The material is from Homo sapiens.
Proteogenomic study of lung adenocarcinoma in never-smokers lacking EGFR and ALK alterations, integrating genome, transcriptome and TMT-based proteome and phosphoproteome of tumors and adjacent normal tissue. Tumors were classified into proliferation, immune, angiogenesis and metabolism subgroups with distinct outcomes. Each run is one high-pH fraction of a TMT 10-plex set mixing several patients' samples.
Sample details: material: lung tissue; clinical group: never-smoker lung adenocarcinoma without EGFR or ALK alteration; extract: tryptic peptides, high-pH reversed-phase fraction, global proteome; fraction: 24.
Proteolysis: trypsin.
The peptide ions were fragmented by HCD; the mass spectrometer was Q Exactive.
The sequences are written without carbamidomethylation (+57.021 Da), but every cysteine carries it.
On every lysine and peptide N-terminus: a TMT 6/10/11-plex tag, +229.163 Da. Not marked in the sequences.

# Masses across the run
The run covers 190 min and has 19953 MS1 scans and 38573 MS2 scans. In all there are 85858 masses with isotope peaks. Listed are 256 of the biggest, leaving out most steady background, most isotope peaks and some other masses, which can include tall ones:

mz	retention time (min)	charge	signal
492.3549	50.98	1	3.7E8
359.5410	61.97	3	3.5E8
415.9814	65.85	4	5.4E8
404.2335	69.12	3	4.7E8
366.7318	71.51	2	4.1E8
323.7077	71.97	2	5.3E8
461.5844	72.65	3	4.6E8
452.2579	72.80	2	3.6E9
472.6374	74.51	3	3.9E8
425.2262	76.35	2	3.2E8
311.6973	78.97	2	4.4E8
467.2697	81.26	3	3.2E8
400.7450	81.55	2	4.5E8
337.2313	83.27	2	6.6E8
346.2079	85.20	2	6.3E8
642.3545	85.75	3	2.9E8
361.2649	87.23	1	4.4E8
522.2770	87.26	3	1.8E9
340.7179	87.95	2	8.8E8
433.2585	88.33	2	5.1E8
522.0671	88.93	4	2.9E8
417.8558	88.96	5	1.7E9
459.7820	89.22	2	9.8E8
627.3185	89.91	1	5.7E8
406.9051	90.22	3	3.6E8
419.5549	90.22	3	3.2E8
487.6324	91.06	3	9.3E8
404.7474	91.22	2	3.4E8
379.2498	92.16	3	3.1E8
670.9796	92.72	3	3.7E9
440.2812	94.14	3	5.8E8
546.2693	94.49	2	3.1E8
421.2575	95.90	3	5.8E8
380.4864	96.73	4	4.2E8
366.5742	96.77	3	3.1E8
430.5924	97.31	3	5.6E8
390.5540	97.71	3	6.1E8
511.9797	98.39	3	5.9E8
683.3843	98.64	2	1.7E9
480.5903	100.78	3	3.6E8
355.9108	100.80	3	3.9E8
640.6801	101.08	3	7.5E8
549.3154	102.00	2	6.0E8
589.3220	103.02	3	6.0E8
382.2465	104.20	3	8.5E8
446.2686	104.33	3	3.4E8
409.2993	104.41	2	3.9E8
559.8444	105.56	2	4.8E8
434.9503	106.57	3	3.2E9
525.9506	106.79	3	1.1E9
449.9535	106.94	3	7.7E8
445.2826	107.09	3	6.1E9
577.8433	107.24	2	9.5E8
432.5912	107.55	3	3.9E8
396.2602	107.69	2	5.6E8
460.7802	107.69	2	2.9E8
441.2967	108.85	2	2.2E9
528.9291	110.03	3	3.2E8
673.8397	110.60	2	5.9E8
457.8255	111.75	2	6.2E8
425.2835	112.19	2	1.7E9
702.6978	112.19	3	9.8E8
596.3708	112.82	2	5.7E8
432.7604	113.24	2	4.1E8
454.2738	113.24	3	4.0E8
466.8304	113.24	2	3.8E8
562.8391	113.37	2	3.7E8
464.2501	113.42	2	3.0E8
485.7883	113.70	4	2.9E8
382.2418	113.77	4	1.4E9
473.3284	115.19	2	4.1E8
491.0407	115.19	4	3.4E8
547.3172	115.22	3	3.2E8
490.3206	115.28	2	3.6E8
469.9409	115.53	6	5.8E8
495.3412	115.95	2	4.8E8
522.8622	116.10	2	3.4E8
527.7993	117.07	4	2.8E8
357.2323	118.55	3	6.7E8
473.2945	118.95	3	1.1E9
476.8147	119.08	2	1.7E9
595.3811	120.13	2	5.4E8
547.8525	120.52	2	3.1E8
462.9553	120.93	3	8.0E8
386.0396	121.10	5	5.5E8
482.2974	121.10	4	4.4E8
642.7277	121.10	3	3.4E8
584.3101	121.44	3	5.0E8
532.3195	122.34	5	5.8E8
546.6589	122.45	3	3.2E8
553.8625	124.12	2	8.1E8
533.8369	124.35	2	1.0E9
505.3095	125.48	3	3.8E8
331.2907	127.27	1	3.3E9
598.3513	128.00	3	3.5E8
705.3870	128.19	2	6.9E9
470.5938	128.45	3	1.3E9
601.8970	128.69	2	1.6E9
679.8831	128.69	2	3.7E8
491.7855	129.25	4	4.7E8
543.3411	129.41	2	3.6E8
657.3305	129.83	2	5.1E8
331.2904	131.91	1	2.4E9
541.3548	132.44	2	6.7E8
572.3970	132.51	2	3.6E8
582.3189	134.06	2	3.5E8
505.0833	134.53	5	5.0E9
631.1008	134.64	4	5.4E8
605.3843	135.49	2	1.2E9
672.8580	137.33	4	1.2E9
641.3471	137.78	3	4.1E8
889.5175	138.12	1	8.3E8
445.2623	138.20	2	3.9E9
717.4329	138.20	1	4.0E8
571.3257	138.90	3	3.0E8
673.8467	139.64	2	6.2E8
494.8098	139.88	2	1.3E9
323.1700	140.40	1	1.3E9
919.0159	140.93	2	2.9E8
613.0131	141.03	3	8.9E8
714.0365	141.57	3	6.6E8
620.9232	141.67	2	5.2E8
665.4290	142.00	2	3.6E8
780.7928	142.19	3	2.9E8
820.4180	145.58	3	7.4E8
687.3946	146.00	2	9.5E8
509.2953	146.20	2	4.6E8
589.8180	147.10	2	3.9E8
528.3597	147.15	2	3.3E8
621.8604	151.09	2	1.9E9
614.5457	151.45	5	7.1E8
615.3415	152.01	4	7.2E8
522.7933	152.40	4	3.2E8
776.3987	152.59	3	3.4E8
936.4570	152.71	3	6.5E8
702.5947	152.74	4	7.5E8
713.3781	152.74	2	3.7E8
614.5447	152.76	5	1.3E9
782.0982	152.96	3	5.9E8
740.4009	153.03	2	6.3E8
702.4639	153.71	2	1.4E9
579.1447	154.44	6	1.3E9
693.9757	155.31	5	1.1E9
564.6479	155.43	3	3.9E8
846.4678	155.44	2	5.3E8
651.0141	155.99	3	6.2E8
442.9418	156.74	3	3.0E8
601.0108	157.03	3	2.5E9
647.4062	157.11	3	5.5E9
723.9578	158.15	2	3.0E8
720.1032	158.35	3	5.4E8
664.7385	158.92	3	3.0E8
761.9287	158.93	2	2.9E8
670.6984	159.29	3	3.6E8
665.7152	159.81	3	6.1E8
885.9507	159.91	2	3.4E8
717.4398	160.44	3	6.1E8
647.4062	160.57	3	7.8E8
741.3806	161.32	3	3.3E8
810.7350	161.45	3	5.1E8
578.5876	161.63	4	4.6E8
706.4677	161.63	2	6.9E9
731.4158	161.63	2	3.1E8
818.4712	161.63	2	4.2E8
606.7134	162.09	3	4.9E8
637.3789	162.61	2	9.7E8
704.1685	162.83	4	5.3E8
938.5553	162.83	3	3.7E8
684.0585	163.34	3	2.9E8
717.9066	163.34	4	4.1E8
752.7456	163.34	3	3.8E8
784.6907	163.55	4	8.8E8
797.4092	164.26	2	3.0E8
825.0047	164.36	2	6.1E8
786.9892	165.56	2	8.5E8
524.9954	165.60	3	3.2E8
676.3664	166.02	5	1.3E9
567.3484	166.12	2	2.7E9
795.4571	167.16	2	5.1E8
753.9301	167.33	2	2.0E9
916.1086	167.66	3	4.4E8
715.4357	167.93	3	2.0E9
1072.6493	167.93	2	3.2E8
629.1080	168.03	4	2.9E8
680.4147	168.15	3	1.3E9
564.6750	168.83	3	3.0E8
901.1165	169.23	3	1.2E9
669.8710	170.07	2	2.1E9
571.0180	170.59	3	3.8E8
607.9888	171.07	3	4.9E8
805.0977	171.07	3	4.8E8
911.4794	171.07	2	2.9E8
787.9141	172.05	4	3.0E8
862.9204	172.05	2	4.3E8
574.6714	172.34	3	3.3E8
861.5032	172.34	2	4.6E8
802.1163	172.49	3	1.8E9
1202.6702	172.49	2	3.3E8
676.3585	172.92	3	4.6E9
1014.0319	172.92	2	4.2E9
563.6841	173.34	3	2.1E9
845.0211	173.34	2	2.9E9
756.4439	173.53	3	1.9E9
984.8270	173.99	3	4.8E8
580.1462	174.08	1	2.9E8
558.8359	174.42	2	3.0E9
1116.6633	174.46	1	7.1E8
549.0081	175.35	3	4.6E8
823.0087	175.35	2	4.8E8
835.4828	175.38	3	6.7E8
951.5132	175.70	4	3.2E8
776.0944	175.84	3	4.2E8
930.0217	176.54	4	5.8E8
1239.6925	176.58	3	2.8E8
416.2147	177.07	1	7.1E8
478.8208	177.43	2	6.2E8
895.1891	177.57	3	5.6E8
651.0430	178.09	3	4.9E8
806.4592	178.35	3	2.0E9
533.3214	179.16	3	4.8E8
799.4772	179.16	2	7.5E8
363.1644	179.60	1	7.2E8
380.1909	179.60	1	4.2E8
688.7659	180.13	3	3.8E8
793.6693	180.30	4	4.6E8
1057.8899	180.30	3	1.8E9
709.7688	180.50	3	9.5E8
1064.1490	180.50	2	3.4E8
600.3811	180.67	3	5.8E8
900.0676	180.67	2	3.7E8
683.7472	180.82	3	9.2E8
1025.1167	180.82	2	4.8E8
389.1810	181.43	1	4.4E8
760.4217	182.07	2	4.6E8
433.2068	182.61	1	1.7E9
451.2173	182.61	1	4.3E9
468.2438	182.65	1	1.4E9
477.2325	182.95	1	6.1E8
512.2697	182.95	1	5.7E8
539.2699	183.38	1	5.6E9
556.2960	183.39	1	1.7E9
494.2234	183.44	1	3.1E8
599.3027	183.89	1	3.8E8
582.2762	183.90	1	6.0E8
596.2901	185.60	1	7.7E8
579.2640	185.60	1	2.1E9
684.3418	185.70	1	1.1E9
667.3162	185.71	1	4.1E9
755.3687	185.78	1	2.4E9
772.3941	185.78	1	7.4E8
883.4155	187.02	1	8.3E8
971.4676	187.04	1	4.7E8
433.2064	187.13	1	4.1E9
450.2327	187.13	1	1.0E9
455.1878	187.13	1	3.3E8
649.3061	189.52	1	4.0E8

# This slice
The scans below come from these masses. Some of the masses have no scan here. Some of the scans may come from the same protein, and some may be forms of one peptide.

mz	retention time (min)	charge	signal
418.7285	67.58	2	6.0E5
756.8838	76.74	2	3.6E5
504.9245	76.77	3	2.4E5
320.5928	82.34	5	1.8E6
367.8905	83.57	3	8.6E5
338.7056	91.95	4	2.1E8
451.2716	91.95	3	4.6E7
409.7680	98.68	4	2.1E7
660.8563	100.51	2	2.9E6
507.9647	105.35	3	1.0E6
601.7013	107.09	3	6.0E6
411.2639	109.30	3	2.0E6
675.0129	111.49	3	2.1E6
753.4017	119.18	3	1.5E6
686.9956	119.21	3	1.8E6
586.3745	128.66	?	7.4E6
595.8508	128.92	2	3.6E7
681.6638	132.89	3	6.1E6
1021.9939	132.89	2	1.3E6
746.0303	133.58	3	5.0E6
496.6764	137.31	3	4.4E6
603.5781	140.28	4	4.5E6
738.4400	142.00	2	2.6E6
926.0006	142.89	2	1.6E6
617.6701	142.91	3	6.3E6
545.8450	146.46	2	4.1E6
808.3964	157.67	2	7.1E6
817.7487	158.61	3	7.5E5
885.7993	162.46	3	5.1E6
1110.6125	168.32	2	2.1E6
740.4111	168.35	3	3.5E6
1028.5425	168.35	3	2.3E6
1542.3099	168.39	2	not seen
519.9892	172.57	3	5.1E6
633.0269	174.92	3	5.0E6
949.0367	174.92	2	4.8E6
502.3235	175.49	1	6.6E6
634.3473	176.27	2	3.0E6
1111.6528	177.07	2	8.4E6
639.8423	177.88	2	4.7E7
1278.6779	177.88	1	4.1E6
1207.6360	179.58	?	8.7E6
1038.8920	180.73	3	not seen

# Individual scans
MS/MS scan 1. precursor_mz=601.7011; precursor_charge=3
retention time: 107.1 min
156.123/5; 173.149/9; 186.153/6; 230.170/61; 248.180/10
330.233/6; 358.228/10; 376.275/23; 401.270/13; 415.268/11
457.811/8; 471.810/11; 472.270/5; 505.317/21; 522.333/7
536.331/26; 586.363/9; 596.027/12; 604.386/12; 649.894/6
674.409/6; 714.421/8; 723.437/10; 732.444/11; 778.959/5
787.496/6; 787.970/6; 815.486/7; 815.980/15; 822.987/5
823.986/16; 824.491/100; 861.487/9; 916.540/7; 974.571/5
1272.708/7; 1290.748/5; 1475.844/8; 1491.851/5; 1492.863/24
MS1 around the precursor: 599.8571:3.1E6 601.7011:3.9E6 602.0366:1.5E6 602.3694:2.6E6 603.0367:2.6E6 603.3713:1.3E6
Match: QNKLEQVEK (confidence 99%)
Source protein: ATP synthase peripheral stalk subunit OSCP, mitochondrial (ATP5PO, P48047)
Fragment ions:
tag ion: 230.170
a1+: 330.233
b1+: 358.228
y1+: 376.275
b3++: 415.268
b4++: 471.810
b2+: 472.270
y2+: 505.317
b5++: 536.331
precursor-NH3+++: 596.027
y3+: 604.386
b7++: 649.894
b8++: 714.421
y8++: 723.437
y4+: 732.444
y5+: 861.487
y6+: 974.571

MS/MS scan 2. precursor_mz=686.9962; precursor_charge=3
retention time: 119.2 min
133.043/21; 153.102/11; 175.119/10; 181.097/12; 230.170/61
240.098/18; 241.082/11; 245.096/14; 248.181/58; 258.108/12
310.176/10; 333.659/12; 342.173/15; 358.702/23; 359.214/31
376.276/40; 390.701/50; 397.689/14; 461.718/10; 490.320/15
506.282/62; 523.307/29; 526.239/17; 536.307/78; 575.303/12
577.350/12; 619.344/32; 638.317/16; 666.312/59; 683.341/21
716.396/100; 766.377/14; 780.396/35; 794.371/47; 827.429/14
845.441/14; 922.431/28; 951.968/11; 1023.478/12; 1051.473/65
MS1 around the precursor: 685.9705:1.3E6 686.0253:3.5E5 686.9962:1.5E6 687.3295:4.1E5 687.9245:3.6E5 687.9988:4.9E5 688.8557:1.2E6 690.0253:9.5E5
Match: EFCQQEVEPM(ox)CK (confidence 99%)
Source protein: Ubiquitin thioesterase OTUB1 (OTUB1, Q96FW1)
Fragment ions:
imm(C(cam)): 133.043
tag ion: 230.170
int(QE-H2O): 240.098
int(PM(ox)): 245.096
int(QE): 258.108
y3-CH4SO++: 310.176
y3-NH3++: 333.659
y3++: 342.173
y4-CH4SO++: 358.702
b1+: 359.214
y1+: 376.276
y4++: 390.701
b2+: 506.282
y2+: 536.307
y3-CH4SO+: 619.344
a3+: 638.317
b3+: 666.312
y3+: 683.341
y4-CH4SO+: 716.396
a4+: 766.377
y4+: 780.396
b4+: 794.371
y5-CH4SO+: 845.441
b5+: 922.431
a6+: 1023.478
b6+: 1051.473

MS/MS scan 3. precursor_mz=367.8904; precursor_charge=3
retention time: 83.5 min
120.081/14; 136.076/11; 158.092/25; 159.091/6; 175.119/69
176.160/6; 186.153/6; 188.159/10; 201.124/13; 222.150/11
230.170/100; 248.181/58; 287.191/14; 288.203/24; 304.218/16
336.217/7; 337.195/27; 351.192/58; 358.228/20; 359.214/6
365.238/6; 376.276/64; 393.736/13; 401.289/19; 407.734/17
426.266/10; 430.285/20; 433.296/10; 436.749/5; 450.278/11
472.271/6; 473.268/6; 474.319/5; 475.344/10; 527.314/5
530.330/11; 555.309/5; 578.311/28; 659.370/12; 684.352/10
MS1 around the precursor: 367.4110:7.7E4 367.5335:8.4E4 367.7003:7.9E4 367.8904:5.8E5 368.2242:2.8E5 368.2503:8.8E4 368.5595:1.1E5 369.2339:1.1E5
Match: GREELLR (confidence 99%)
Source protein: Rho guanine nucleotide exchange factor 2 (ARHGEF2, Q92974) (or a close relative)
Fragment ions:
y1-NH3+: 158.092
y1+: 175.119
b2++: 222.150
tag ion: 230.170
b1+: 287.191
y2+: 288.203
b4++: 351.192
y3+: 401.289
b5++: 407.734
b2-NH3+: 426.266
y4+: 530.330
b3-NH3+: 555.309
y5+: 659.370
b4-NH3+: 684.352

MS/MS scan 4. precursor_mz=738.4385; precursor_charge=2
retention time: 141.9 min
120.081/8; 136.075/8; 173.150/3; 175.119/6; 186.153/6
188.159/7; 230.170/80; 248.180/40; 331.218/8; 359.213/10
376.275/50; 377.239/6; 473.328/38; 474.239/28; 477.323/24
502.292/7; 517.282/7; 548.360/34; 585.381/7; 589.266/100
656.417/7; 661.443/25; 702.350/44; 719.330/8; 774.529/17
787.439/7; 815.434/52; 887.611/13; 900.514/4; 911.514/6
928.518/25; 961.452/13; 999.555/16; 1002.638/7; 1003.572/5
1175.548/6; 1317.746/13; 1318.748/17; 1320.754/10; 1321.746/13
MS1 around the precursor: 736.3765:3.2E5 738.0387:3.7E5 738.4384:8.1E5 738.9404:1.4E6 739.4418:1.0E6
Match: EDDIIIATK (confidence 99%)
Source protein: Cholinesterase (BCHE, P06276)
Fragment ions:
tag ion: 230.170
a1+: 331.218
b1+: 359.213
y1+: 376.275
b2+: 474.239
y2+: 477.323
y3+: 548.360
b3+: 589.266
y4+: 661.443
b4+: 702.350
y5+: 774.529
a5+: 787.439
b5+: 815.434
y6+: 887.611
b6+: 928.518
b7+: 999.555
y7+: 1002.638

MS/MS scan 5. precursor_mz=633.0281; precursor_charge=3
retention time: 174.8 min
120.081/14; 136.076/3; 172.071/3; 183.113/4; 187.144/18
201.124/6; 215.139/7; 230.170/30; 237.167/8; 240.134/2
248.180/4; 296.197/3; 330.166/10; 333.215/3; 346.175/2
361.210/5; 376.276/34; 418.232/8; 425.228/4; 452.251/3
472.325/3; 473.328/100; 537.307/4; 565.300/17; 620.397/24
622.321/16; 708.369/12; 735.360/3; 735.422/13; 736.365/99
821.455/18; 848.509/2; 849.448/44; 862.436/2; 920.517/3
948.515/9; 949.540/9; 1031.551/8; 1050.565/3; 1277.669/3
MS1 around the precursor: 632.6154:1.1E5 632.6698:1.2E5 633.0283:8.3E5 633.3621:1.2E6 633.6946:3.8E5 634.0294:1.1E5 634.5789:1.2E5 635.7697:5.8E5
Match: MGFGNLVTLDFPK (confidence 99%)
Source protein: Serine/threonine-protein kinase TAO3 (TAOK3, Q9H2K8)
Fragment ions:
imm(F): 120.081
int(GN): 172.071
int(VT-H2O): 183.113
int(TL-CO): 187.144
int(VT): 201.124
int(TL): 215.139
tag ion: 230.170
y2++: 237.167
int(TLD): 330.166
a1+: 333.215
b1+: 361.210
y1+: 376.276
b2+: 418.232
y2+: 473.328
a3+: 537.307
b3+: 565.300
y3+: 620.397
b4+: 622.321
a5+: 708.369
y4+: 735.422
b5+: 736.365
a6+: 821.455
y5+: 848.509
b6+: 849.448
a7+: 920.517
b7+: 948.515
b8-H2O+: 1031.551
b10+: 1277.669

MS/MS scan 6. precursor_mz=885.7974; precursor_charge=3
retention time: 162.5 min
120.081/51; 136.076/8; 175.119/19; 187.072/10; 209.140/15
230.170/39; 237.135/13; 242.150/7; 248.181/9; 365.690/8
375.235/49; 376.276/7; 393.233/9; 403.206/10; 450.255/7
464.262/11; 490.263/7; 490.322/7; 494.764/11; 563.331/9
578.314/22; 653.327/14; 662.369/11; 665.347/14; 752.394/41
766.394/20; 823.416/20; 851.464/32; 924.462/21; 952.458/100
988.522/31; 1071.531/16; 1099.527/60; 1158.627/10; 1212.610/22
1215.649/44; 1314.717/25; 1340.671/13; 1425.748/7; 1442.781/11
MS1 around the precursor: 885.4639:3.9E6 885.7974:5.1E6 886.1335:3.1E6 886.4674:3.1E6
Match: YGQSTGEFLQVGGIHVVYDLSR via the M+1 peak (confidence 99%)
Source protein: 5'-nucleotidase (NT5E, P21589)
Fragment ions:
imm(F): 120.081
imm(Y): 136.076
y1+: 175.119
int(GE): 187.072
int(HV-CO): 209.140
tag ion: 230.170
int(HV): 237.135
int(LQ): 242.150
y3+: 375.235
b1+: 393.233
b2+: 450.255
y4+: 490.263
y8++: 494.764
b3+: 578.314
y5+: 653.327
b4+: 665.347
y6+: 752.394
b5+: 766.394
b6+: 823.416
y7+: 851.464
a7+: 924.462
b7+: 952.458
y8+: 988.522
a8+: 1071.531
b8+: 1099.527
y10+: 1158.627
b9+: 1212.610
y11+: 1215.649
y12+: 1314.717
b10+: 1340.671
y13-NH3+: 1425.748
y13+: 1442.781

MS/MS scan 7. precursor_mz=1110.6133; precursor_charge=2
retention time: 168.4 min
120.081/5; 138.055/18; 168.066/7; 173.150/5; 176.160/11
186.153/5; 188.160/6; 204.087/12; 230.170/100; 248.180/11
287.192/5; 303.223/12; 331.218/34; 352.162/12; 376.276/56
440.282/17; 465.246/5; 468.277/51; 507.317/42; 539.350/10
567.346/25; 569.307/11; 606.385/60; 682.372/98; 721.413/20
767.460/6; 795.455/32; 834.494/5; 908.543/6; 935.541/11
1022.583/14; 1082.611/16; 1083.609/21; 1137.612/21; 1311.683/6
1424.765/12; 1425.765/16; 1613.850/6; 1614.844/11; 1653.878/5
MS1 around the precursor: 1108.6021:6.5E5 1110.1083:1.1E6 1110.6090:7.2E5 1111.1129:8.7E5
Match: THVDILNDFTLDVMK via the M+1 peak (confidence 99%)
Source protein: Uridine 5'-monophosphate synthase (UMPS, P11172)
Fragment ions:
imm(F): 120.081
tag ion: 230.170
a1+: 303.223
b1+: 331.218
int(HVD): 352.162
y1+: 376.276
a2+: 440.282
int(HVDI): 465.246
b2+: 468.277
y2+: 507.317
a3+: 539.350
b3+: 567.346
b8++: 569.307
y3+: 606.385
b4+: 682.372
y4+: 721.413
a5+: 767.460
b5+: 795.455
y5+: 834.494
b6+: 908.543
y6+: 935.541
b7+: 1022.583
y7+: 1082.611
y7+ M+1: 1083.609
b8+: 1137.612
y9+: 1311.683
y10+: 1424.765
y10+ M+1: 1425.765
b12+: 1613.850
b12+ M+1: 1614.844

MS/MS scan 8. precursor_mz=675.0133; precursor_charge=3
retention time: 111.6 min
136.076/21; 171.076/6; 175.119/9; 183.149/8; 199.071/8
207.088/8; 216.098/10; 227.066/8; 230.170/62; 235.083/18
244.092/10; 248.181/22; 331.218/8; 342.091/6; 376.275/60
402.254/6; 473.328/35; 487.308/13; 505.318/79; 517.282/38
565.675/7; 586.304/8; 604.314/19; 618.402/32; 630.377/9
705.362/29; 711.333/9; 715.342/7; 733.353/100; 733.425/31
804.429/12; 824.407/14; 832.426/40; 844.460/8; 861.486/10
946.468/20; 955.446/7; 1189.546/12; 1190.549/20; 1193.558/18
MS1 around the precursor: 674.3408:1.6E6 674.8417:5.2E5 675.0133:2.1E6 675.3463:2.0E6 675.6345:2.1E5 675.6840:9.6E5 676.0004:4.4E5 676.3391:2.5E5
Match: TADSEVNTDQDIEK (confidence 99%)
Source protein: RING finger protein 214 (RNF214, Q8ND24)
Fragment ions:
int(NT): 216.098
tag ion: 230.170
int(DQ): 244.092
b1+: 331.218
y1+: 376.275
b2+: 402.254
y2-H2O+: 487.308
y2+: 505.318
b3+: 517.282
b4-H2O+: 586.304
b4+: 604.314
y3+: 618.402
a5+: 705.362
b5-H2O+: 715.342
b5+: 733.353
y4+: 733.425
a6+: 804.429
b6+: 832.426
y5-NH3+: 844.460
y5+: 861.486
b7+: 946.468

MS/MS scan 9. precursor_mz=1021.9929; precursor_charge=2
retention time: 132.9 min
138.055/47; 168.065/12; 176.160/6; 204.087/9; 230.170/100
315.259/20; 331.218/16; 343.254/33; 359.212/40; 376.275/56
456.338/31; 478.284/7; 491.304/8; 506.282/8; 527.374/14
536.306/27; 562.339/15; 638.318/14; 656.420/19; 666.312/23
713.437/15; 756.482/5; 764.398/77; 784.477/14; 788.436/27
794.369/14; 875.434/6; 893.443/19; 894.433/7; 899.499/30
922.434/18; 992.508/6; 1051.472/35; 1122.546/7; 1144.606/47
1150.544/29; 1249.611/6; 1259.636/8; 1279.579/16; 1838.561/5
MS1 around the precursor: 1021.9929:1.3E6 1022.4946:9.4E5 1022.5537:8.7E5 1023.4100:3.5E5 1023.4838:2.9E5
Against scan 2, the neutral mass is about 16.00 Da lighter. Shared peaks include scan 2's b1+, b2+, b3+, b4+, b5+, b6+, y1+ and y2+. Shifted by that mass: that scan's y4+ to 764.398.
Match: EFCQQEVEPMCK (confidence 99%)
Source protein: Ubiquitin thioesterase OTUB1 (OTUB1, Q96FW1)
Fragment ions:
tag ion: 230.170
a1+: 331.218
b1+: 359.212
y1+: 376.275
a2+: 478.284
b2+: 506.282
y2+: 536.306
a3+: 638.318
b3+: 666.312
y4+: 764.398
b4+: 794.369
y5-H2O+: 875.434
y5+: 893.443
a5+: 894.433
b5+: 922.434
y6+: 992.508
b6+: 1051.472
a7+: 1122.546
b7+: 1150.544
y8+: 1249.611
b8+: 1279.579

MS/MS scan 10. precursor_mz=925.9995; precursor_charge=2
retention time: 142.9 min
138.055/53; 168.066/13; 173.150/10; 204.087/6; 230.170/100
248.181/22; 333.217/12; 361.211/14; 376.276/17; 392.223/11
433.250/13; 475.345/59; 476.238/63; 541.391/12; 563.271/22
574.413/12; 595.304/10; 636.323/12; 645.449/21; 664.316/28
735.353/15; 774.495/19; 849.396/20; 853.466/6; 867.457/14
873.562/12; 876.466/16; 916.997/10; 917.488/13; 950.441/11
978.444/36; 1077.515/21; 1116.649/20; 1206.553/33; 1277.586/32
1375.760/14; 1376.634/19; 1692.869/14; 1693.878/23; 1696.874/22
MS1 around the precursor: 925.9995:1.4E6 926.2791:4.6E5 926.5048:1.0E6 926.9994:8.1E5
Match: MDSTANEVEAVKV (confidence 99%)
Source protein: Protein disulfide-isomerase (P4HB, P07237)
Fragment ions:
tag ion: 230.170
a1+: 333.217
b1+: 361.211
y2+: 475.345
b2+: 476.238
b3+: 563.271
y3+: 574.413
a4+: 636.323
y4+: 645.449
b4+: 664.316
b5+: 735.353
y5+: 774.495
b6+: 849.396
b12++: 867.457
y6+: 873.562
precursor-H2O++: 916.997
precursor-NH3++: 917.488
a7+: 950.441
b7+: 978.444
b8+: 1077.515
y8+: 1116.649
b9+: 1206.553
b10+: 1277.586
y11+: 1375.760

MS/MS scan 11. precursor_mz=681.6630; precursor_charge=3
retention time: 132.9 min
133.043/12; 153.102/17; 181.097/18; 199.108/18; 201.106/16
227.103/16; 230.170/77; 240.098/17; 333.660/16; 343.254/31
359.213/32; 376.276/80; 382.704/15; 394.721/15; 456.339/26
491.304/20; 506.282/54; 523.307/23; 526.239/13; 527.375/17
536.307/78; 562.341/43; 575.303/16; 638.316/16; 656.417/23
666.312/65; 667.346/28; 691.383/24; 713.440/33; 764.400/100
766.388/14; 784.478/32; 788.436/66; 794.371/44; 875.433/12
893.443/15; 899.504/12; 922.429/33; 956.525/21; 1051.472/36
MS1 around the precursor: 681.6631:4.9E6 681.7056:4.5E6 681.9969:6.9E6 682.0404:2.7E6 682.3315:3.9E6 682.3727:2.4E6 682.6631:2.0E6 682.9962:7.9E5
The same neutral mass as scan 9, in a different charge state and at about the same time. The peaks in common include scan 9's b3+, b4+, b5+, b6+, y1+, y2+, y4+ and y5+.
Match: EFCQQEVEPMCK (confidence 99%)
Source protein: Ubiquitin thioesterase OTUB1 (OTUB1, Q96FW1)
Fragment ions:
imm(C(cam)): 133.043
int(EP-CO): 199.108
int(EP): 227.103
tag ion: 230.170
b1+: 359.213
y1+: 376.276
y4++: 382.704
b2+: 506.282
y2+: 536.307
a3+: 638.316
b3+: 666.312
y3+: 667.346
y4+: 764.400
b4+: 794.371
y5-H2O+: 875.433
y5+: 893.443
b5+: 922.429
b6+: 1051.472

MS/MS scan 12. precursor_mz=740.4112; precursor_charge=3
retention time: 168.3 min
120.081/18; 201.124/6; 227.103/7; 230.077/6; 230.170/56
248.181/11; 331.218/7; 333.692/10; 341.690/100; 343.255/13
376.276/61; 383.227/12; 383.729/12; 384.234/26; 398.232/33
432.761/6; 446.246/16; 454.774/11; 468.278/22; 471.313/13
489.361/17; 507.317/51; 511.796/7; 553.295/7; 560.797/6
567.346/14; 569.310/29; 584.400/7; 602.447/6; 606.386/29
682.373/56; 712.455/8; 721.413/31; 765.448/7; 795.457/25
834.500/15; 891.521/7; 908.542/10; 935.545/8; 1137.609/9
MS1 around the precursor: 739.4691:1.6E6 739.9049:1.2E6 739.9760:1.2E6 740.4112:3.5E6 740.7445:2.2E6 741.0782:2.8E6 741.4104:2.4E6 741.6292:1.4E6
Match: THVDILNDFTLDVMK (confidence 99%)
Source protein: Uridine 5'-monophosphate synthase (UMPS, P11172)
Fragment ions:
imm(F): 120.081
int(ND): 230.077
tag ion: 230.170
b1+: 331.218
b4++: 341.690
y1+: 376.276
b5++: 398.232
b6++: 454.774
b2+: 468.278
y2+: 507.317
b7++: 511.796
b8-NH3++: 560.797
b3+: 567.346
b8++: 569.310
y3+: 606.386
b4+: 682.373
y4+: 721.413
b5+: 795.457
y5+: 834.500
b6+: 908.542
y6+: 935.545
b8+: 1137.609

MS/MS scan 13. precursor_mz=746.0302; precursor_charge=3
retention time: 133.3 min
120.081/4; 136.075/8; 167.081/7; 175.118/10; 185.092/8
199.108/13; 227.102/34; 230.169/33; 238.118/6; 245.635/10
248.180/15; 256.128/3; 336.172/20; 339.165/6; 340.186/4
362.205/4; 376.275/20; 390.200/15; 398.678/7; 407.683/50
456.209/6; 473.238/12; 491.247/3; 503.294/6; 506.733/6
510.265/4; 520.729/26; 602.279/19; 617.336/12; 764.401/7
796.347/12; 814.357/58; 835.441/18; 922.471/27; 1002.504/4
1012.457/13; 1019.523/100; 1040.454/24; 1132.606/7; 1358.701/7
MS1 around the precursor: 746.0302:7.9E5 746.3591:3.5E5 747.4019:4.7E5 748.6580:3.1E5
Match: CM(ox)EPDPEIPSAFNSLQR (confidence 90%)
Source protein: ADP-ribosylhydrolase ARH3 (ADPRS, Q9NX46)
Fragment ions:
imm(F): 120.081
y1+: 175.118
tag ion: 230.169
int(PSA-H2O): 238.118
int(PSA): 256.128
int(PEI): 340.186
a1+: 362.205
b1+: 390.200
b2-CH4SO+: 473.238
y4+: 503.294
y9++: 510.265
b3-CH4SO+: 602.279
y5+: 617.336
y6+: 764.401
b5-CH4SO+: 814.357
y7+: 835.441
y8+: 922.471
y9-NH3+: 1002.504
y9+: 1019.523
b7-CH4SO+: 1040.454
y10+: 1132.606
y12+: 1358.701

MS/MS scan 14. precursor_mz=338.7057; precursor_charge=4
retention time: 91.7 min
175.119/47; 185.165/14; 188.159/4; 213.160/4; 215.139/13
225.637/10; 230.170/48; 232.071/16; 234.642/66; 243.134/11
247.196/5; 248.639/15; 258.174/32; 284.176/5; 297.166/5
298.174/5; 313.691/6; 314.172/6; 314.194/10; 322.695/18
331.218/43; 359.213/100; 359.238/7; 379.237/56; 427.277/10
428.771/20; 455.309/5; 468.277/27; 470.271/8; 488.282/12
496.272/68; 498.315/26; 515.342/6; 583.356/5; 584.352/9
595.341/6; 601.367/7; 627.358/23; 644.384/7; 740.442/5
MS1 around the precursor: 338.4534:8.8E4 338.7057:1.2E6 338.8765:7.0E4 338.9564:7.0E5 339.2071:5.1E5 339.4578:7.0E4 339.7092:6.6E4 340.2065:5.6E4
Match: EHVIEALRR (confidence 99%)
Source protein: Large ribosomal subunit protein uL16 (RPL10, P27635) (or a close relative)
Fragment ions:
y1+: 175.119
int(VI-CO): 185.165
int(VI): 213.160
int(IE-CO): 215.139
tag ion: 230.170
int(IE): 243.134
b2++: 248.639
y4++: 258.174
b3++: 298.174
y5-H2O++: 313.691
int(IEA): 314.172
y2-NH3+: 314.194
y5++: 322.695
y2+: 331.218
b1+: 359.213
y6++: 379.237
y3-NH3+: 427.277
y7++: 428.771
a2+: 468.277
int(EALR): 470.271
b2+: 496.272
y4-NH3+: 498.315
y4+: 515.342
b3+: 595.341
y5-NH3+: 627.358
y5+: 644.384
y6-NH3+: 740.442

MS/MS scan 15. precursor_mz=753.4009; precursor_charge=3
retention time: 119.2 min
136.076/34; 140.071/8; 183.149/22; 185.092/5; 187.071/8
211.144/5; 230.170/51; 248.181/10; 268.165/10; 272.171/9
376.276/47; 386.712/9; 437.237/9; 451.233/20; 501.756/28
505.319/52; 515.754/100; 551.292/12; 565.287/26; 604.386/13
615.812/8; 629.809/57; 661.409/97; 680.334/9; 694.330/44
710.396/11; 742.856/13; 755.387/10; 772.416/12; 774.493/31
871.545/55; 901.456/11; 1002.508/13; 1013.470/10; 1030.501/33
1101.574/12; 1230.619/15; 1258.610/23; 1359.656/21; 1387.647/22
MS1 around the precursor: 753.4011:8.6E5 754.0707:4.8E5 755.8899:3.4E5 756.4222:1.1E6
Match: RGAEEEEVEEPLGVEK (confidence 99%)
Source protein: Paralemmin-3 (PALM3, A6NDB9)
Fragment ions:
int(PL-CO): 183.149
int(PL): 211.144
tag ion: 230.170
int(PLG): 268.165
y1+: 376.276
b5++: 386.712
b6++: 451.233
y2+: 505.319
b7++: 515.754
b8++: 565.287
y3+: 604.386
b9++: 629.809
y4+: 661.409
b10++: 694.330
b11++: 742.856
b5-NH3+: 755.387
b5+: 772.416
y5+: 774.493
y6+: 871.545
b6+: 901.456
a7+: 1002.508
b7-NH3+: 1013.470
b7+: 1030.501
a9+: 1230.619
b9+: 1258.610
a10+: 1359.656
b10+: 1387.647

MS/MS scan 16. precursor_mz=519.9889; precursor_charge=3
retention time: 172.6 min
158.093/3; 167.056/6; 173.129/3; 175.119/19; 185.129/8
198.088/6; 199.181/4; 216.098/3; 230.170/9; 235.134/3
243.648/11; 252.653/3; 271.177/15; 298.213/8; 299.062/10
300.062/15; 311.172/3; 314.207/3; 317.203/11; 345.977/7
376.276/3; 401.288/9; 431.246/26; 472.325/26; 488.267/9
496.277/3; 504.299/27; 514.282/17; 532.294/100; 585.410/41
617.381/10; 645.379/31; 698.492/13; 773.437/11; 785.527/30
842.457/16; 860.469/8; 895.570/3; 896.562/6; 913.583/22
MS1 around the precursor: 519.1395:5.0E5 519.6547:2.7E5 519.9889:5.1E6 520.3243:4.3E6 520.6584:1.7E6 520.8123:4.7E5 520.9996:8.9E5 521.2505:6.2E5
Match: SNTIQSIIAIIR (confidence 99%)
Source protein: Guanine nucleotide-binding protein G(i) subunit alpha-1 (GNAI1, P63096) (or a close relative)
Fragment ions:
y1-NH3+: 158.093
y1+: 175.119
int(IA): 185.129
int(NT-H2O): 198.088
int(NT): 216.098
tag ion: 230.170
y2-NH3+: 271.177
int(IIA): 298.213
int(SII): 314.207
b1+: 317.203
y3+: 401.288
b2+: 431.246
y4+: 472.325
a3+: 504.299
b3-H2O+: 514.282
b3+: 532.294
y5+: 585.410
a4+: 617.381
b4+: 645.379
y6+: 698.492
b5+: 773.437
y7+: 785.527
b6-H2O+: 842.457
b6+: 860.469
y8-H2O+: 895.570
y8-NH3+: 896.562
y8+: 913.583

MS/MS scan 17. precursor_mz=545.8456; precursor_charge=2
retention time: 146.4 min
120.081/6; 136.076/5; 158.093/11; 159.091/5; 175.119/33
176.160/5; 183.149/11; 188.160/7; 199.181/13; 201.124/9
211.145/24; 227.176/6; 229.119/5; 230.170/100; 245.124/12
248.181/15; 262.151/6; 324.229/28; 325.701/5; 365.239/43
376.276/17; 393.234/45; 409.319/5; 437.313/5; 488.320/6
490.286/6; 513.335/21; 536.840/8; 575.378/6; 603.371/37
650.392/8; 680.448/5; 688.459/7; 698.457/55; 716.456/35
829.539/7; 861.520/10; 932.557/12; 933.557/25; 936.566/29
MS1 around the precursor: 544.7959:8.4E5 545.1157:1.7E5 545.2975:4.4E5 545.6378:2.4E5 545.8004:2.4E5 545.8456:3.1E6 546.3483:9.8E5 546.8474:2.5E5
Match: YPLLISR (confidence 99%)
Source protein: Rho guanine nucleotide exchange factor 2 (ARHGEF2, Q92974)
Fragment ions:
imm(Y): 136.076
y1-NH3+: 158.093
y1+: 175.119
int(PL-CO): 183.149
int(LL-CO): 199.181
int(IS): 201.124
int(PL): 211.145
int(LL): 227.176
tag ion: 230.170
y2-NH3+: 245.124
y2+: 262.151
int(PLL): 324.229
a1+: 365.239
b1+: 393.234
int(PLLI): 437.313
y4+: 488.320
b2+: 490.286
precursor-H2O++: 536.840
a3+: 575.378
b3+: 603.371
y6-H2O+: 680.448
a4+: 688.459
y6+: 698.457
b4+: 716.456
b5+: 829.539

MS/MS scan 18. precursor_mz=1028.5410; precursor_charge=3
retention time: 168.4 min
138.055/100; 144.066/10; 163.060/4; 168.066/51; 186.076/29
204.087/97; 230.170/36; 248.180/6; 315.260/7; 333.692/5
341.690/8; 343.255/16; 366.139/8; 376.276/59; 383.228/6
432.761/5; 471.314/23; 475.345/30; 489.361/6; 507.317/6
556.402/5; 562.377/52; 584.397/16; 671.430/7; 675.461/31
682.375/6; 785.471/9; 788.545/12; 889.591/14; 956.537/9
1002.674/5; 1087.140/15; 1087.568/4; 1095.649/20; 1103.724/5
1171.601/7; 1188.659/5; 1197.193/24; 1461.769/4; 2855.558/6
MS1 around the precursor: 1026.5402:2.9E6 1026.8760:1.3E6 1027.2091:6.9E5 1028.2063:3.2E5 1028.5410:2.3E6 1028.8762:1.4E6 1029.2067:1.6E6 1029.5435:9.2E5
Match: LQLSNGN(HexNAc2Hex3)MTLTLLSVK via the M+1 peak (confidence 90%)
Source protein: Cell adhesion molecule CEACAM6 (CEACAM6, P40199)
Fragment ions:
HexNAc fragment oxonium: 138.055
HexNAc fragment oxonium: 144.066
HexNAc-2H2O oxonium: 168.066
HexNAc-H2O oxonium: 186.076
HexNAc oxonium: 204.087
tag ion: 230.170
a1+: 315.260
b1+: 343.255
HexHexNAc oxonium: 366.139
y1+: 376.276
b2+: 471.314
y2+: 475.345
a3+: 556.402
y3+: 562.377
b3+: 584.397
b4+: 671.430
y4+: 675.461
b5+: 785.471
y5+: 788.545
y6+: 889.591
b7+: 956.537
y7+: 1002.674
b8+: 1087.568
Y0++: 1095.649
y8+: 1103.724
b9-NH3+: 1171.601
Y1++: 1197.193

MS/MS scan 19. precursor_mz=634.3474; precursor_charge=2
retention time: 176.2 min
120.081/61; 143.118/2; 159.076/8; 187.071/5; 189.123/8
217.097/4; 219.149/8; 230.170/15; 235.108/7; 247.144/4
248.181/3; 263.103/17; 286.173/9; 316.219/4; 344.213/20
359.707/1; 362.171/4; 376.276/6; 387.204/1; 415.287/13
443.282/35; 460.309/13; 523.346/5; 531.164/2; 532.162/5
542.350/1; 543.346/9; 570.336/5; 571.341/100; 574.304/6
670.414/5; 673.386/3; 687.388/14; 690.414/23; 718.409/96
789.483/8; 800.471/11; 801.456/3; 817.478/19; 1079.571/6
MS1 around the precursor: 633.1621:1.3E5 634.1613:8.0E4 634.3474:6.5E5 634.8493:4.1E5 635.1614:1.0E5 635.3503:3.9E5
Match: NVQFVFDAV (confidence 99%)
Source protein: Guanine nucleotide-binding protein G(i) subunit alpha-1 (GNAI1, P63096) (or a close relative)
Fragment ions:
imm(F): 120.081
int(DA-CO): 159.076
int(DA): 187.071
y2+: 189.123
int(FV-CO): 219.149
tag ion: 230.170
int(FD-CO): 235.108
int(FV): 247.144
int(FD): 263.103
a1+: 316.219
b1+: 344.213
int(VFD): 362.171
a2+: 415.287
b2+: 443.282
a3+: 543.346
b3+: 571.341
a4+: 690.414
b4+: 718.409
a5+: 789.483
b5+: 817.478
b7+: 1079.571

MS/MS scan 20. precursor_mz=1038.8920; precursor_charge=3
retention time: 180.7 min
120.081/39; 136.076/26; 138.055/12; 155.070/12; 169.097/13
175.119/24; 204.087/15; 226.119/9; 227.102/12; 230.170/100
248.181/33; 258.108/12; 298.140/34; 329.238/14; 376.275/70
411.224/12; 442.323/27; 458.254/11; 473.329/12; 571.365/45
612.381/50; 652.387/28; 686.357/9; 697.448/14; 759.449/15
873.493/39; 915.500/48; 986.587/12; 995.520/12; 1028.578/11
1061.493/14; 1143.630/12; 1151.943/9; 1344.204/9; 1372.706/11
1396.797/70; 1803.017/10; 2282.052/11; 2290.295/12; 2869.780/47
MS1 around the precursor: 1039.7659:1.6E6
Match: VLETQDLNGDGLMTPAELINFPGVALR via the M+2 peak (confidence 90%)
Source protein: Cell growth regulator with EF hand domain protein 1 (CGREF1, Q99674)
Fragment ions:
imm(F): 120.081
int(PA): 169.097
y1+: 175.119
tag ion: 230.170
int(PAE): 298.140
b1+: 329.238
int(PAEL): 411.224
b2+: 442.323
b3+: 571.365
y6+: 612.381
y7+: 759.449
y8+: 873.493
b6+: 915.500
y9+: 986.587
b7+: 1028.578
y13+: 1396.797

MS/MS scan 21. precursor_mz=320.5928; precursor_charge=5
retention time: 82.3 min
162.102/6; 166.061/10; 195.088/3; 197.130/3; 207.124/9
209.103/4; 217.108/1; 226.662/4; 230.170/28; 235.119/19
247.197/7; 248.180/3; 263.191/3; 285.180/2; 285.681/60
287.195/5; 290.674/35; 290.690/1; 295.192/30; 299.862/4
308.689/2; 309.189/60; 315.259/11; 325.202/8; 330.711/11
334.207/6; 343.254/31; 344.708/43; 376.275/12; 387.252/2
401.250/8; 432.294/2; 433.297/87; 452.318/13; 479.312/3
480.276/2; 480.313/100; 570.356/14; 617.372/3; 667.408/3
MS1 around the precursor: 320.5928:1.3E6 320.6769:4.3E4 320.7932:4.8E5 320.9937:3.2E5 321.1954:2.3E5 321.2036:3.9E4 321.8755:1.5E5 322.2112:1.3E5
Match: LHHALMPHGK (confidence 99%)
Source protein: NADH dehydrogenase [ubiquinone] 1 alpha subcomplex subunit 9, mitochondrial (NDUFA9, Q16795)
Fragment ions:
int(HG): 195.088
int(PH-CO): 207.124
int(HA): 209.103
tag ion: 230.170
int(PH): 235.119
y3++: 285.681
b3++: 309.189
a1+: 315.259
y4++: 334.207
b1+: 343.254
b4++: 344.708
y1+: 376.275
b5++: 401.250
y2+: 433.297
a2+: 452.318
b2+: 480.313
y3+: 570.356
b3+: 617.372
y4+: 667.408

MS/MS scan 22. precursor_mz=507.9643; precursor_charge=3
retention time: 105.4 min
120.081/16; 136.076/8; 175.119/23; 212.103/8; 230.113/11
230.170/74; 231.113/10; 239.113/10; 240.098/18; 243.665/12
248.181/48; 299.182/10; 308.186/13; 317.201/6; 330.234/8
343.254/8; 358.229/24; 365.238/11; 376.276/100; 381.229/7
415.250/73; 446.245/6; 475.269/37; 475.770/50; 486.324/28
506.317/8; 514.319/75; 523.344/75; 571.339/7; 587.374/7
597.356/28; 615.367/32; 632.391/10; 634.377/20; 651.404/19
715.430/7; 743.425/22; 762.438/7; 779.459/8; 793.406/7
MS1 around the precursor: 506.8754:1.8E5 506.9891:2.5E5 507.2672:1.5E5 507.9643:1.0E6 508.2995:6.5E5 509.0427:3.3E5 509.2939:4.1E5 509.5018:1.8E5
Match: QGVTQQQFK (confidence 99%)
Source protein: Proteasome activator complex subunit 4 (PSME4, Q14997)
Fragment ions:
imm(F): 120.081
int(TQ-H2O): 212.103
int(TQ): 230.113
tag ion: 230.170
a1+: 330.234
b1+: 358.229
y1+: 376.276
b2+: 415.250
a3+: 486.324
y2-NH3+: 506.317
b3+: 514.319
y2+: 523.344
a4+: 587.374
b4-H2O+: 597.356
b4+: 615.367
y3-NH3+: 634.377
y3+: 651.404
a5+: 715.430
b5+: 743.425
y4-NH3+: 762.438
y4+: 779.459

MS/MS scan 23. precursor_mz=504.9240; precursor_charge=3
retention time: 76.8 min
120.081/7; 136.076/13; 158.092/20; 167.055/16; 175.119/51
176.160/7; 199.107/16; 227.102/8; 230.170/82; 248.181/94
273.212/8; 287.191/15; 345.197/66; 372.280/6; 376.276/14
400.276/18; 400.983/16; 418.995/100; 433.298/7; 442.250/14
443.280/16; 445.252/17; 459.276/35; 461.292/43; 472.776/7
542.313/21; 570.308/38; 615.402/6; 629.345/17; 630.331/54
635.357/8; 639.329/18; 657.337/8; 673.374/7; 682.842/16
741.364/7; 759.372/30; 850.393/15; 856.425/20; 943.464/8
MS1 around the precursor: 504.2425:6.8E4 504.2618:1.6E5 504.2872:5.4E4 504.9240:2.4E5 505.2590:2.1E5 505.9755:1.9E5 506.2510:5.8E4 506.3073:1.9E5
Match: DPQSPEGQAQAR (confidence 99%)
Source protein: Paralemmin-3 (PALM3, A6NDB9)
Fragment ions:
y1-NH3+: 158.092
y1+: 175.119
tag ion: 230.170
b1+: 345.197
b2+: 442.250
y4+: 445.252
a3+: 542.313
b3+: 570.308
a4+: 629.345
y6+: 630.331
b4-H2O+: 639.329
b4+: 657.337
y7-H2O+: 741.364
y7+: 759.372
y8+: 856.425
y9+: 943.464

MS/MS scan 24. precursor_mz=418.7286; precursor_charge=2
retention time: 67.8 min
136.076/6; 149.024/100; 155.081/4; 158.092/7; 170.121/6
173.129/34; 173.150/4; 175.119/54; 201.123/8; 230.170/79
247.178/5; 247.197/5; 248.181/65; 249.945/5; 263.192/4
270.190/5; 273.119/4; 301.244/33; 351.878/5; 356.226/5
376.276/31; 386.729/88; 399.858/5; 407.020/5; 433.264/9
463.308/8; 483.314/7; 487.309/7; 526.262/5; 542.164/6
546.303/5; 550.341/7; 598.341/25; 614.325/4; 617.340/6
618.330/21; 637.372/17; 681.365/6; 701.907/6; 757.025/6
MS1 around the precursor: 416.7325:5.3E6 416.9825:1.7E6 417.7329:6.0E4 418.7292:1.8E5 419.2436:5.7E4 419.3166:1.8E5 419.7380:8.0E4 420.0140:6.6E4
Match: none found

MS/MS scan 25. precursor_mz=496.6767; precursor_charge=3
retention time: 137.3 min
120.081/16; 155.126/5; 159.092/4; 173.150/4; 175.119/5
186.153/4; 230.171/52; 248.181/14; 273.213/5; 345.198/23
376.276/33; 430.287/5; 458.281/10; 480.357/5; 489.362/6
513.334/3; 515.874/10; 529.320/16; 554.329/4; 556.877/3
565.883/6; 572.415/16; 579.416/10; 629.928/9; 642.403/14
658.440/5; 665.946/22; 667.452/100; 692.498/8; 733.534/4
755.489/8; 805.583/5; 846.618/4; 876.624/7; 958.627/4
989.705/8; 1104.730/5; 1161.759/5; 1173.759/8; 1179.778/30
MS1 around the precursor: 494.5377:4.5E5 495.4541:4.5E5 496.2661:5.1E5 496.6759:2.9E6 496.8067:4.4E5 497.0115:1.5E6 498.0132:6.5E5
Match: DLALLKK (confidence 99%)
Source protein: Keratin, type I cytoskeletal 20 (KRT20, P35900) (or a close relative)
Fragment ions:
tag ion: 230.171
b1+: 345.198
y1+: 376.276
a2+: 430.287
b2+: 458.281
y4++: 480.357
y5++: 515.874
b3+: 529.320
b6++: 556.877
y6++: 572.415
b4+: 642.403
y2+: 733.534
b5+: 755.489
y3+: 846.618

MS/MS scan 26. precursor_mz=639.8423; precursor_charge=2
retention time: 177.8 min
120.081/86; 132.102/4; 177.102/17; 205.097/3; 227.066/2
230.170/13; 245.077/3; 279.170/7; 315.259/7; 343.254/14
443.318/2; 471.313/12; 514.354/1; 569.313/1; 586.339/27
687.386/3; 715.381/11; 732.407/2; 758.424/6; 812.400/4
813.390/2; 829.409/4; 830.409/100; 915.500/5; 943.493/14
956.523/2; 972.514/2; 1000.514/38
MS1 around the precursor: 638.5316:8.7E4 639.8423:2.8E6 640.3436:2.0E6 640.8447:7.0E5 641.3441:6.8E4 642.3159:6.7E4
Match: LQDEDLGFL (confidence 99%)
Source protein: Complement factor B (CFB, P00751)
Fragment ions:
imm(F): 120.081
y1+: 132.102
int(GF-CO): 177.102
int(GF): 205.097
int(DE-H2O): 227.066
tag ion: 230.170
int(DE): 245.077
y2+: 279.170
a1+: 315.259
b1+: 343.254
a2+: 443.318
b2+: 471.313
b3-NH3+: 569.313
b3+: 586.339
a4+: 687.386
b4+: 715.381
b5-H2O+: 812.400
b5-NH3+: 813.390
b5+: 830.409
a6+: 915.500
b6+: 943.493
a7+: 972.514
b7+: 1000.514

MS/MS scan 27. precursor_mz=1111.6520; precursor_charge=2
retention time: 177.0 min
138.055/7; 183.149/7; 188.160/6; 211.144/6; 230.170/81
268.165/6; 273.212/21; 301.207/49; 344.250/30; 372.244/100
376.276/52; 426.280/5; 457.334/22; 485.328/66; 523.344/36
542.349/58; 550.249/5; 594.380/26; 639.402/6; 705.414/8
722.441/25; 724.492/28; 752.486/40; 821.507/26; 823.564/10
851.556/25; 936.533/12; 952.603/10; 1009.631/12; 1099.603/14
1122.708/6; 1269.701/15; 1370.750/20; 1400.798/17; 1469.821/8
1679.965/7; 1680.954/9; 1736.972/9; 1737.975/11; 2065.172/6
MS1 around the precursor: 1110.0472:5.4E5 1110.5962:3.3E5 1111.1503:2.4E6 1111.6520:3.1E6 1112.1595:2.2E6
Match: AALGPLVTGLYDVQAFK via the M+1 peak (confidence 99%)
Source protein: Uridine 5'-monophosphate synthase (UMPS, P11172)
Fragment ions:
int(PL-CO): 183.149
int(PL): 211.144
tag ion: 230.170
int(LGP): 268.165
a1+: 273.212
b1+: 301.207
a2+: 344.250
b2+: 372.244
y1+: 376.276
a3+: 457.334
b3+: 485.328
y2+: 523.344
b4+: 542.349
y3+: 594.380
b5+: 639.402
y4-NH3+: 705.414
y4+: 722.441
a6+: 724.492
b6+: 752.486
y5+: 821.507
a7+: 823.564
b7+: 851.556
y6+: 936.533
b8+: 952.603
b9+: 1009.631
y7+: 1099.603
b10+: 1122.708
y9+: 1269.701
y10+: 1370.750
b12+: 1400.798
y11+: 1469.821
y13+: 1679.965
b15-H2O+: 1680.954
y14+: 1736.972
y14+ M+1: 1737.975

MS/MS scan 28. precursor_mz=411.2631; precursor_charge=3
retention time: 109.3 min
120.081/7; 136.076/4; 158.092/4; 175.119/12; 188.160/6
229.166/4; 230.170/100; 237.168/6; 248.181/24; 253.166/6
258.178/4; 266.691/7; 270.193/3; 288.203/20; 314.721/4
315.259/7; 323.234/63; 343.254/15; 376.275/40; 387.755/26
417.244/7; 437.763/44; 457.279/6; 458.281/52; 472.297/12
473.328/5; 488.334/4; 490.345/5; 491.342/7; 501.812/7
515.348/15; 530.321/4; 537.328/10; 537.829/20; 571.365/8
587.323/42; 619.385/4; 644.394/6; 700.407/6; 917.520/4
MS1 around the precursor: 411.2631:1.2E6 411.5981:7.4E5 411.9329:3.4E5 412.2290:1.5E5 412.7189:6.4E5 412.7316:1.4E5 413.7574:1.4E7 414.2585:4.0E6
Match: LDELGVK (confidence 90%)
Source protein: Histone-lysine N-methyltransferase, H3 lysine-79 specific (DOT1L, Q8TEK3)
Fragment ions:
tag ion: 230.170
a1+: 315.259
b1+: 343.254
y1+: 376.275
b2+: 458.281
b3+: 587.323
b4+: 700.407

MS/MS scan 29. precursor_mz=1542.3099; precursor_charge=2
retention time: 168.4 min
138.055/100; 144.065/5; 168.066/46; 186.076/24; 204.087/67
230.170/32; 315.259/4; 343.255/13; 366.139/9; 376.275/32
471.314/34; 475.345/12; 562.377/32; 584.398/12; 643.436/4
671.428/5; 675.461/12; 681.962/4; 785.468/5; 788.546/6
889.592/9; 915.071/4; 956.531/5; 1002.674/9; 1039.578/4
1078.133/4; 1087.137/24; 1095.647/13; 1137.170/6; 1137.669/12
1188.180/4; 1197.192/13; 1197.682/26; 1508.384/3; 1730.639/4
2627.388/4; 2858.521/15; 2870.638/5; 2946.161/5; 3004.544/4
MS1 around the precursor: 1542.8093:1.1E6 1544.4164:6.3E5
Match: LQLSNGN(HexNAc2Hex3)MTLTLLSVK via the M+1 peak (confidence 90%)
Source protein: Cell adhesion molecule CEACAM6 (CEACAM6, P40199)
Fragment ions:
HexNAc fragment oxonium: 138.055
HexNAc fragment oxonium: 144.065
HexNAc-2H2O oxonium: 168.066
HexNAc-H2O oxonium: 186.076
HexNAc oxonium: 204.087
tag ion: 230.170
a1+: 315.259
b1+: 343.255
HexHexNAc oxonium: 366.139
y1+: 376.275
b2+: 471.314
y2+: 475.345
y3+: 562.377
b3+: 584.398
a4+: 643.436
b4+: 671.428
y4+: 675.461
b5+: 785.468
y5+: 788.546
y6+: 889.592
b7+: 956.531
y7+: 1002.674
Y0++: 1095.647
Y1++: 1197.192

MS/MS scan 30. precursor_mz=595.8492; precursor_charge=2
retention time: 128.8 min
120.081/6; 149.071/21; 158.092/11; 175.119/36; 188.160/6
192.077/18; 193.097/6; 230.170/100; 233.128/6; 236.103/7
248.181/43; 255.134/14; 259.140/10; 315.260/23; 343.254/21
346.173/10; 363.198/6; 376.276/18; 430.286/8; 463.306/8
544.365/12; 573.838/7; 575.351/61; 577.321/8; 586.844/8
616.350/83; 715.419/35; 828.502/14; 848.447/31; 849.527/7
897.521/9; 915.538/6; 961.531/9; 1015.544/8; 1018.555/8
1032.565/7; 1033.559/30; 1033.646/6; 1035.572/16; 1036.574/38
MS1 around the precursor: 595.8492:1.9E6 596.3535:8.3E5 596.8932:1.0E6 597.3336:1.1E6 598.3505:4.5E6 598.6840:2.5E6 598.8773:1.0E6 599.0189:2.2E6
Match: IGTDVLSTR (confidence 99%)
Source protein: Mast cell carboxypeptidase A (CPA3, P15088)
Fragment ions:
y1-NH3+: 158.092
y1+: 175.119
tag ion: 230.170
y2-NH3+: 259.140
a1+: 315.260
b1+: 343.254
y3-NH3+: 346.173
y3+: 363.198
y5+: 575.351
precursor-H2O++: 586.844
b4+: 616.350
b5+: 715.419
b6+: 828.502
y8+: 848.447
b7-H2O+: 897.521
b7+: 915.538

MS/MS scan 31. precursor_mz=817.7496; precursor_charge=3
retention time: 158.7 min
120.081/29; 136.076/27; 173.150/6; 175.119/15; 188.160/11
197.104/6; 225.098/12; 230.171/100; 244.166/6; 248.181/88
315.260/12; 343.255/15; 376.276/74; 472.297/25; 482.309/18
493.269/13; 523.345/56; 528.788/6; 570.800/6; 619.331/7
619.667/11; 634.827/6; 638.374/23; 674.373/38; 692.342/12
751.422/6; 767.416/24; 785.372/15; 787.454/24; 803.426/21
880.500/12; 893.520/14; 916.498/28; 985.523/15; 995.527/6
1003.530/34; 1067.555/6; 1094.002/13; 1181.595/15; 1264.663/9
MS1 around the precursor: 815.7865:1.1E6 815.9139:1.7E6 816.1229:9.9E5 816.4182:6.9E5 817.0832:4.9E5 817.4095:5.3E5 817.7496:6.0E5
Match: none found

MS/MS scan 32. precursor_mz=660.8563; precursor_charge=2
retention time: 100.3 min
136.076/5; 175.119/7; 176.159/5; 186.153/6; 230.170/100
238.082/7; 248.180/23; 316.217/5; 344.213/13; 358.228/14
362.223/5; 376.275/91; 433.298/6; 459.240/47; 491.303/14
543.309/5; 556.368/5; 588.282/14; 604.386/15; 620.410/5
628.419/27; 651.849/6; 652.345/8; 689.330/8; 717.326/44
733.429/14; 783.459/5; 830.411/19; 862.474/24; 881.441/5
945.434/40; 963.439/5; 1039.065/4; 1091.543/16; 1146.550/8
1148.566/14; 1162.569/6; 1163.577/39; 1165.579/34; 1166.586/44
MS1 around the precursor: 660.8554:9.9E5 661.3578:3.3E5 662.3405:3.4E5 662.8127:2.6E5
Match: NDEELDK (confidence 99%)
Source protein: Proteasome activator complex subunit 4 (PSME4, Q14997)
Fragment ions:
tag ion: 230.170
a1+: 316.217
b1+: 344.213
y1+: 376.275
b2+: 459.240
y2+: 491.303
b3+: 588.282
y3+: 604.386
precursor-H2O++: 651.849
precursor-NH3++: 652.345
a4+: 689.330
b4+: 717.326
y4+: 733.429
b5+: 830.411
y5+: 862.474
b6+: 945.434

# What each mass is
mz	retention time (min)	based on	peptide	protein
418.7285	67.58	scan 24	unlabelled	-
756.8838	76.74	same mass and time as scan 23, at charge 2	DPQSPEGQAQAR	PALM3
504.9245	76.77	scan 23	DPQSPEGQAQAR	PALM3
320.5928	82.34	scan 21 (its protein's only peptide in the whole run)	LHHALMPHGK	NDUFA9 (rests on one peptide)
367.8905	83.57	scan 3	GREELLR	ARHGEF2 (or a close relative)
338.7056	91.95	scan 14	EHVIEALRR	RPL10 (or a close relative)
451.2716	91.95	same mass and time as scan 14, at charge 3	EHVIEALRR	RPL10 (or a close relative)
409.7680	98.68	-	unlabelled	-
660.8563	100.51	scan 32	NDEELDK	PSME4
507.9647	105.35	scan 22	QGVTQQQFK	PSME4
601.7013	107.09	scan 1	QNKLEQVEK	ATP5PO
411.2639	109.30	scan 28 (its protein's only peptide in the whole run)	LDELGVK	DOT1L (rests on one peptide)
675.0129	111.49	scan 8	TADSEVNTDQDIEK	RNF214
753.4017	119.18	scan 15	RGAEEEEVEEPLGVEK	PALM3
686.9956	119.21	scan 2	EFCQQEVEPM(ox)CK	OTUB1
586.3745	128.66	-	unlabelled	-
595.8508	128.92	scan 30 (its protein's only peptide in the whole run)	IGTDVLSTR	CPA3 (rests on one peptide)
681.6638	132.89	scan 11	EFCQQEVEPMCK	OTUB1
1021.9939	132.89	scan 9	EFCQQEVEPMCK	OTUB1
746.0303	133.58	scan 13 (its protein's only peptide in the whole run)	CM(ox)EPDPEIPSAFNSLQR	ADPRS (rests on one peptide)
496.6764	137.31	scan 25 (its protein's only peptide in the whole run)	DLALLKK	KRT20 (or a close relative) (rests on one peptide)
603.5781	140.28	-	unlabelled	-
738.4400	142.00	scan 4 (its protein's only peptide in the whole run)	EDDIIIATK	BCHE (rests on one peptide)
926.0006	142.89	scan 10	MDSTANEVEAVKV	P4HB
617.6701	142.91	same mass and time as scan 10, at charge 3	MDSTANEVEAVKV	P4HB
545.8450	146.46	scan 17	YPLLISR	ARHGEF2
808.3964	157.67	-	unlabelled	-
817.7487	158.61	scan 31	unlabelled	-
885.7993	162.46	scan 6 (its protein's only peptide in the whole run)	YGQSTGEFLQVGGIHVVYDLSR via the M+1 peak	NT5E (rests on one peptide)
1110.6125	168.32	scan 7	THVDILNDFTLDVMK via the M+1 peak	UMPS
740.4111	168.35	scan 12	THVDILNDFTLDVMK	UMPS
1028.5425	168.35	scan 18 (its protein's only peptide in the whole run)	LQLSNGN(HexNAc2Hex3)MTLTLLSVK via the M+1 peak	CEACAM6 (rests on one peptide)
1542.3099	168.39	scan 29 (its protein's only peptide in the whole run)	LQLSNGN(HexNAc2Hex3)MTLTLLSVK via the M+1 peak	CEACAM6 (rests on one peptide)
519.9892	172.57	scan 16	SNTIQSIIAIIR	GNAI1 (or a close relative)
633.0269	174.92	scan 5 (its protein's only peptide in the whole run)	MGFGNLVTLDFPK	TAOK3 (rests on one peptide)
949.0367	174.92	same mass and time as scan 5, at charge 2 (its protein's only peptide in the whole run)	MGFGNLVTLDFPK	TAOK3 (rests on one peptide)
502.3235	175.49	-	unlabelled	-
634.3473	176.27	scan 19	NVQFVFDAV	GNAI1 (or a close relative)
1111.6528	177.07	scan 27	AALGPLVTGLYDVQAFK via the M+1 peak	UMPS
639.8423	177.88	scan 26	LQDEDLGFL	CFB
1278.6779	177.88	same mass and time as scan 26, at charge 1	LQDEDLGFL	CFB
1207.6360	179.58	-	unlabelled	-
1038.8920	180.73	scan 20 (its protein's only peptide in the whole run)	VLETQDLNGDGLMTPAELINFPGVALR via the M+2 peak	CGREF1 (rests on one peptide)

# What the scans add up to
- Scans 3 and 17: 2 peptides of Rho guanine nucleotide exchange factor 2 (ARHGEF2, Q92974). These scans cover residues 394-400 and 464-470 of its 986 residues. 1 of the peptides could also come from a close relative.
- Scans 7, 12 and 27: 2 peptides of Uridine 5'-monophosphate synthase (UMPS, P11172). These scans cover residues 6-22 and 282-296 of its 480 residues.
- Scans 15 and 23: 2 peptides of Paralemmin-3 (PALM3, A6NDB9). These scans cover residues 69-80 and 475-490 of its 673 residues.
- Scans 16 and 19: 2 peptides of Guanine nucleotide-binding protein G(i) subunit alpha-1 (GNAI1, P63096). These scans cover residues 75-86 and 331-339 of its 354 residues. Each could also come from a close relative.
- Scans 22 and 32: 2 peptides of Proteasome activator complex subunit 4 (PSME4, Q14997). These scans cover residues 665-671 and 1017-1025 of its 1843 residues.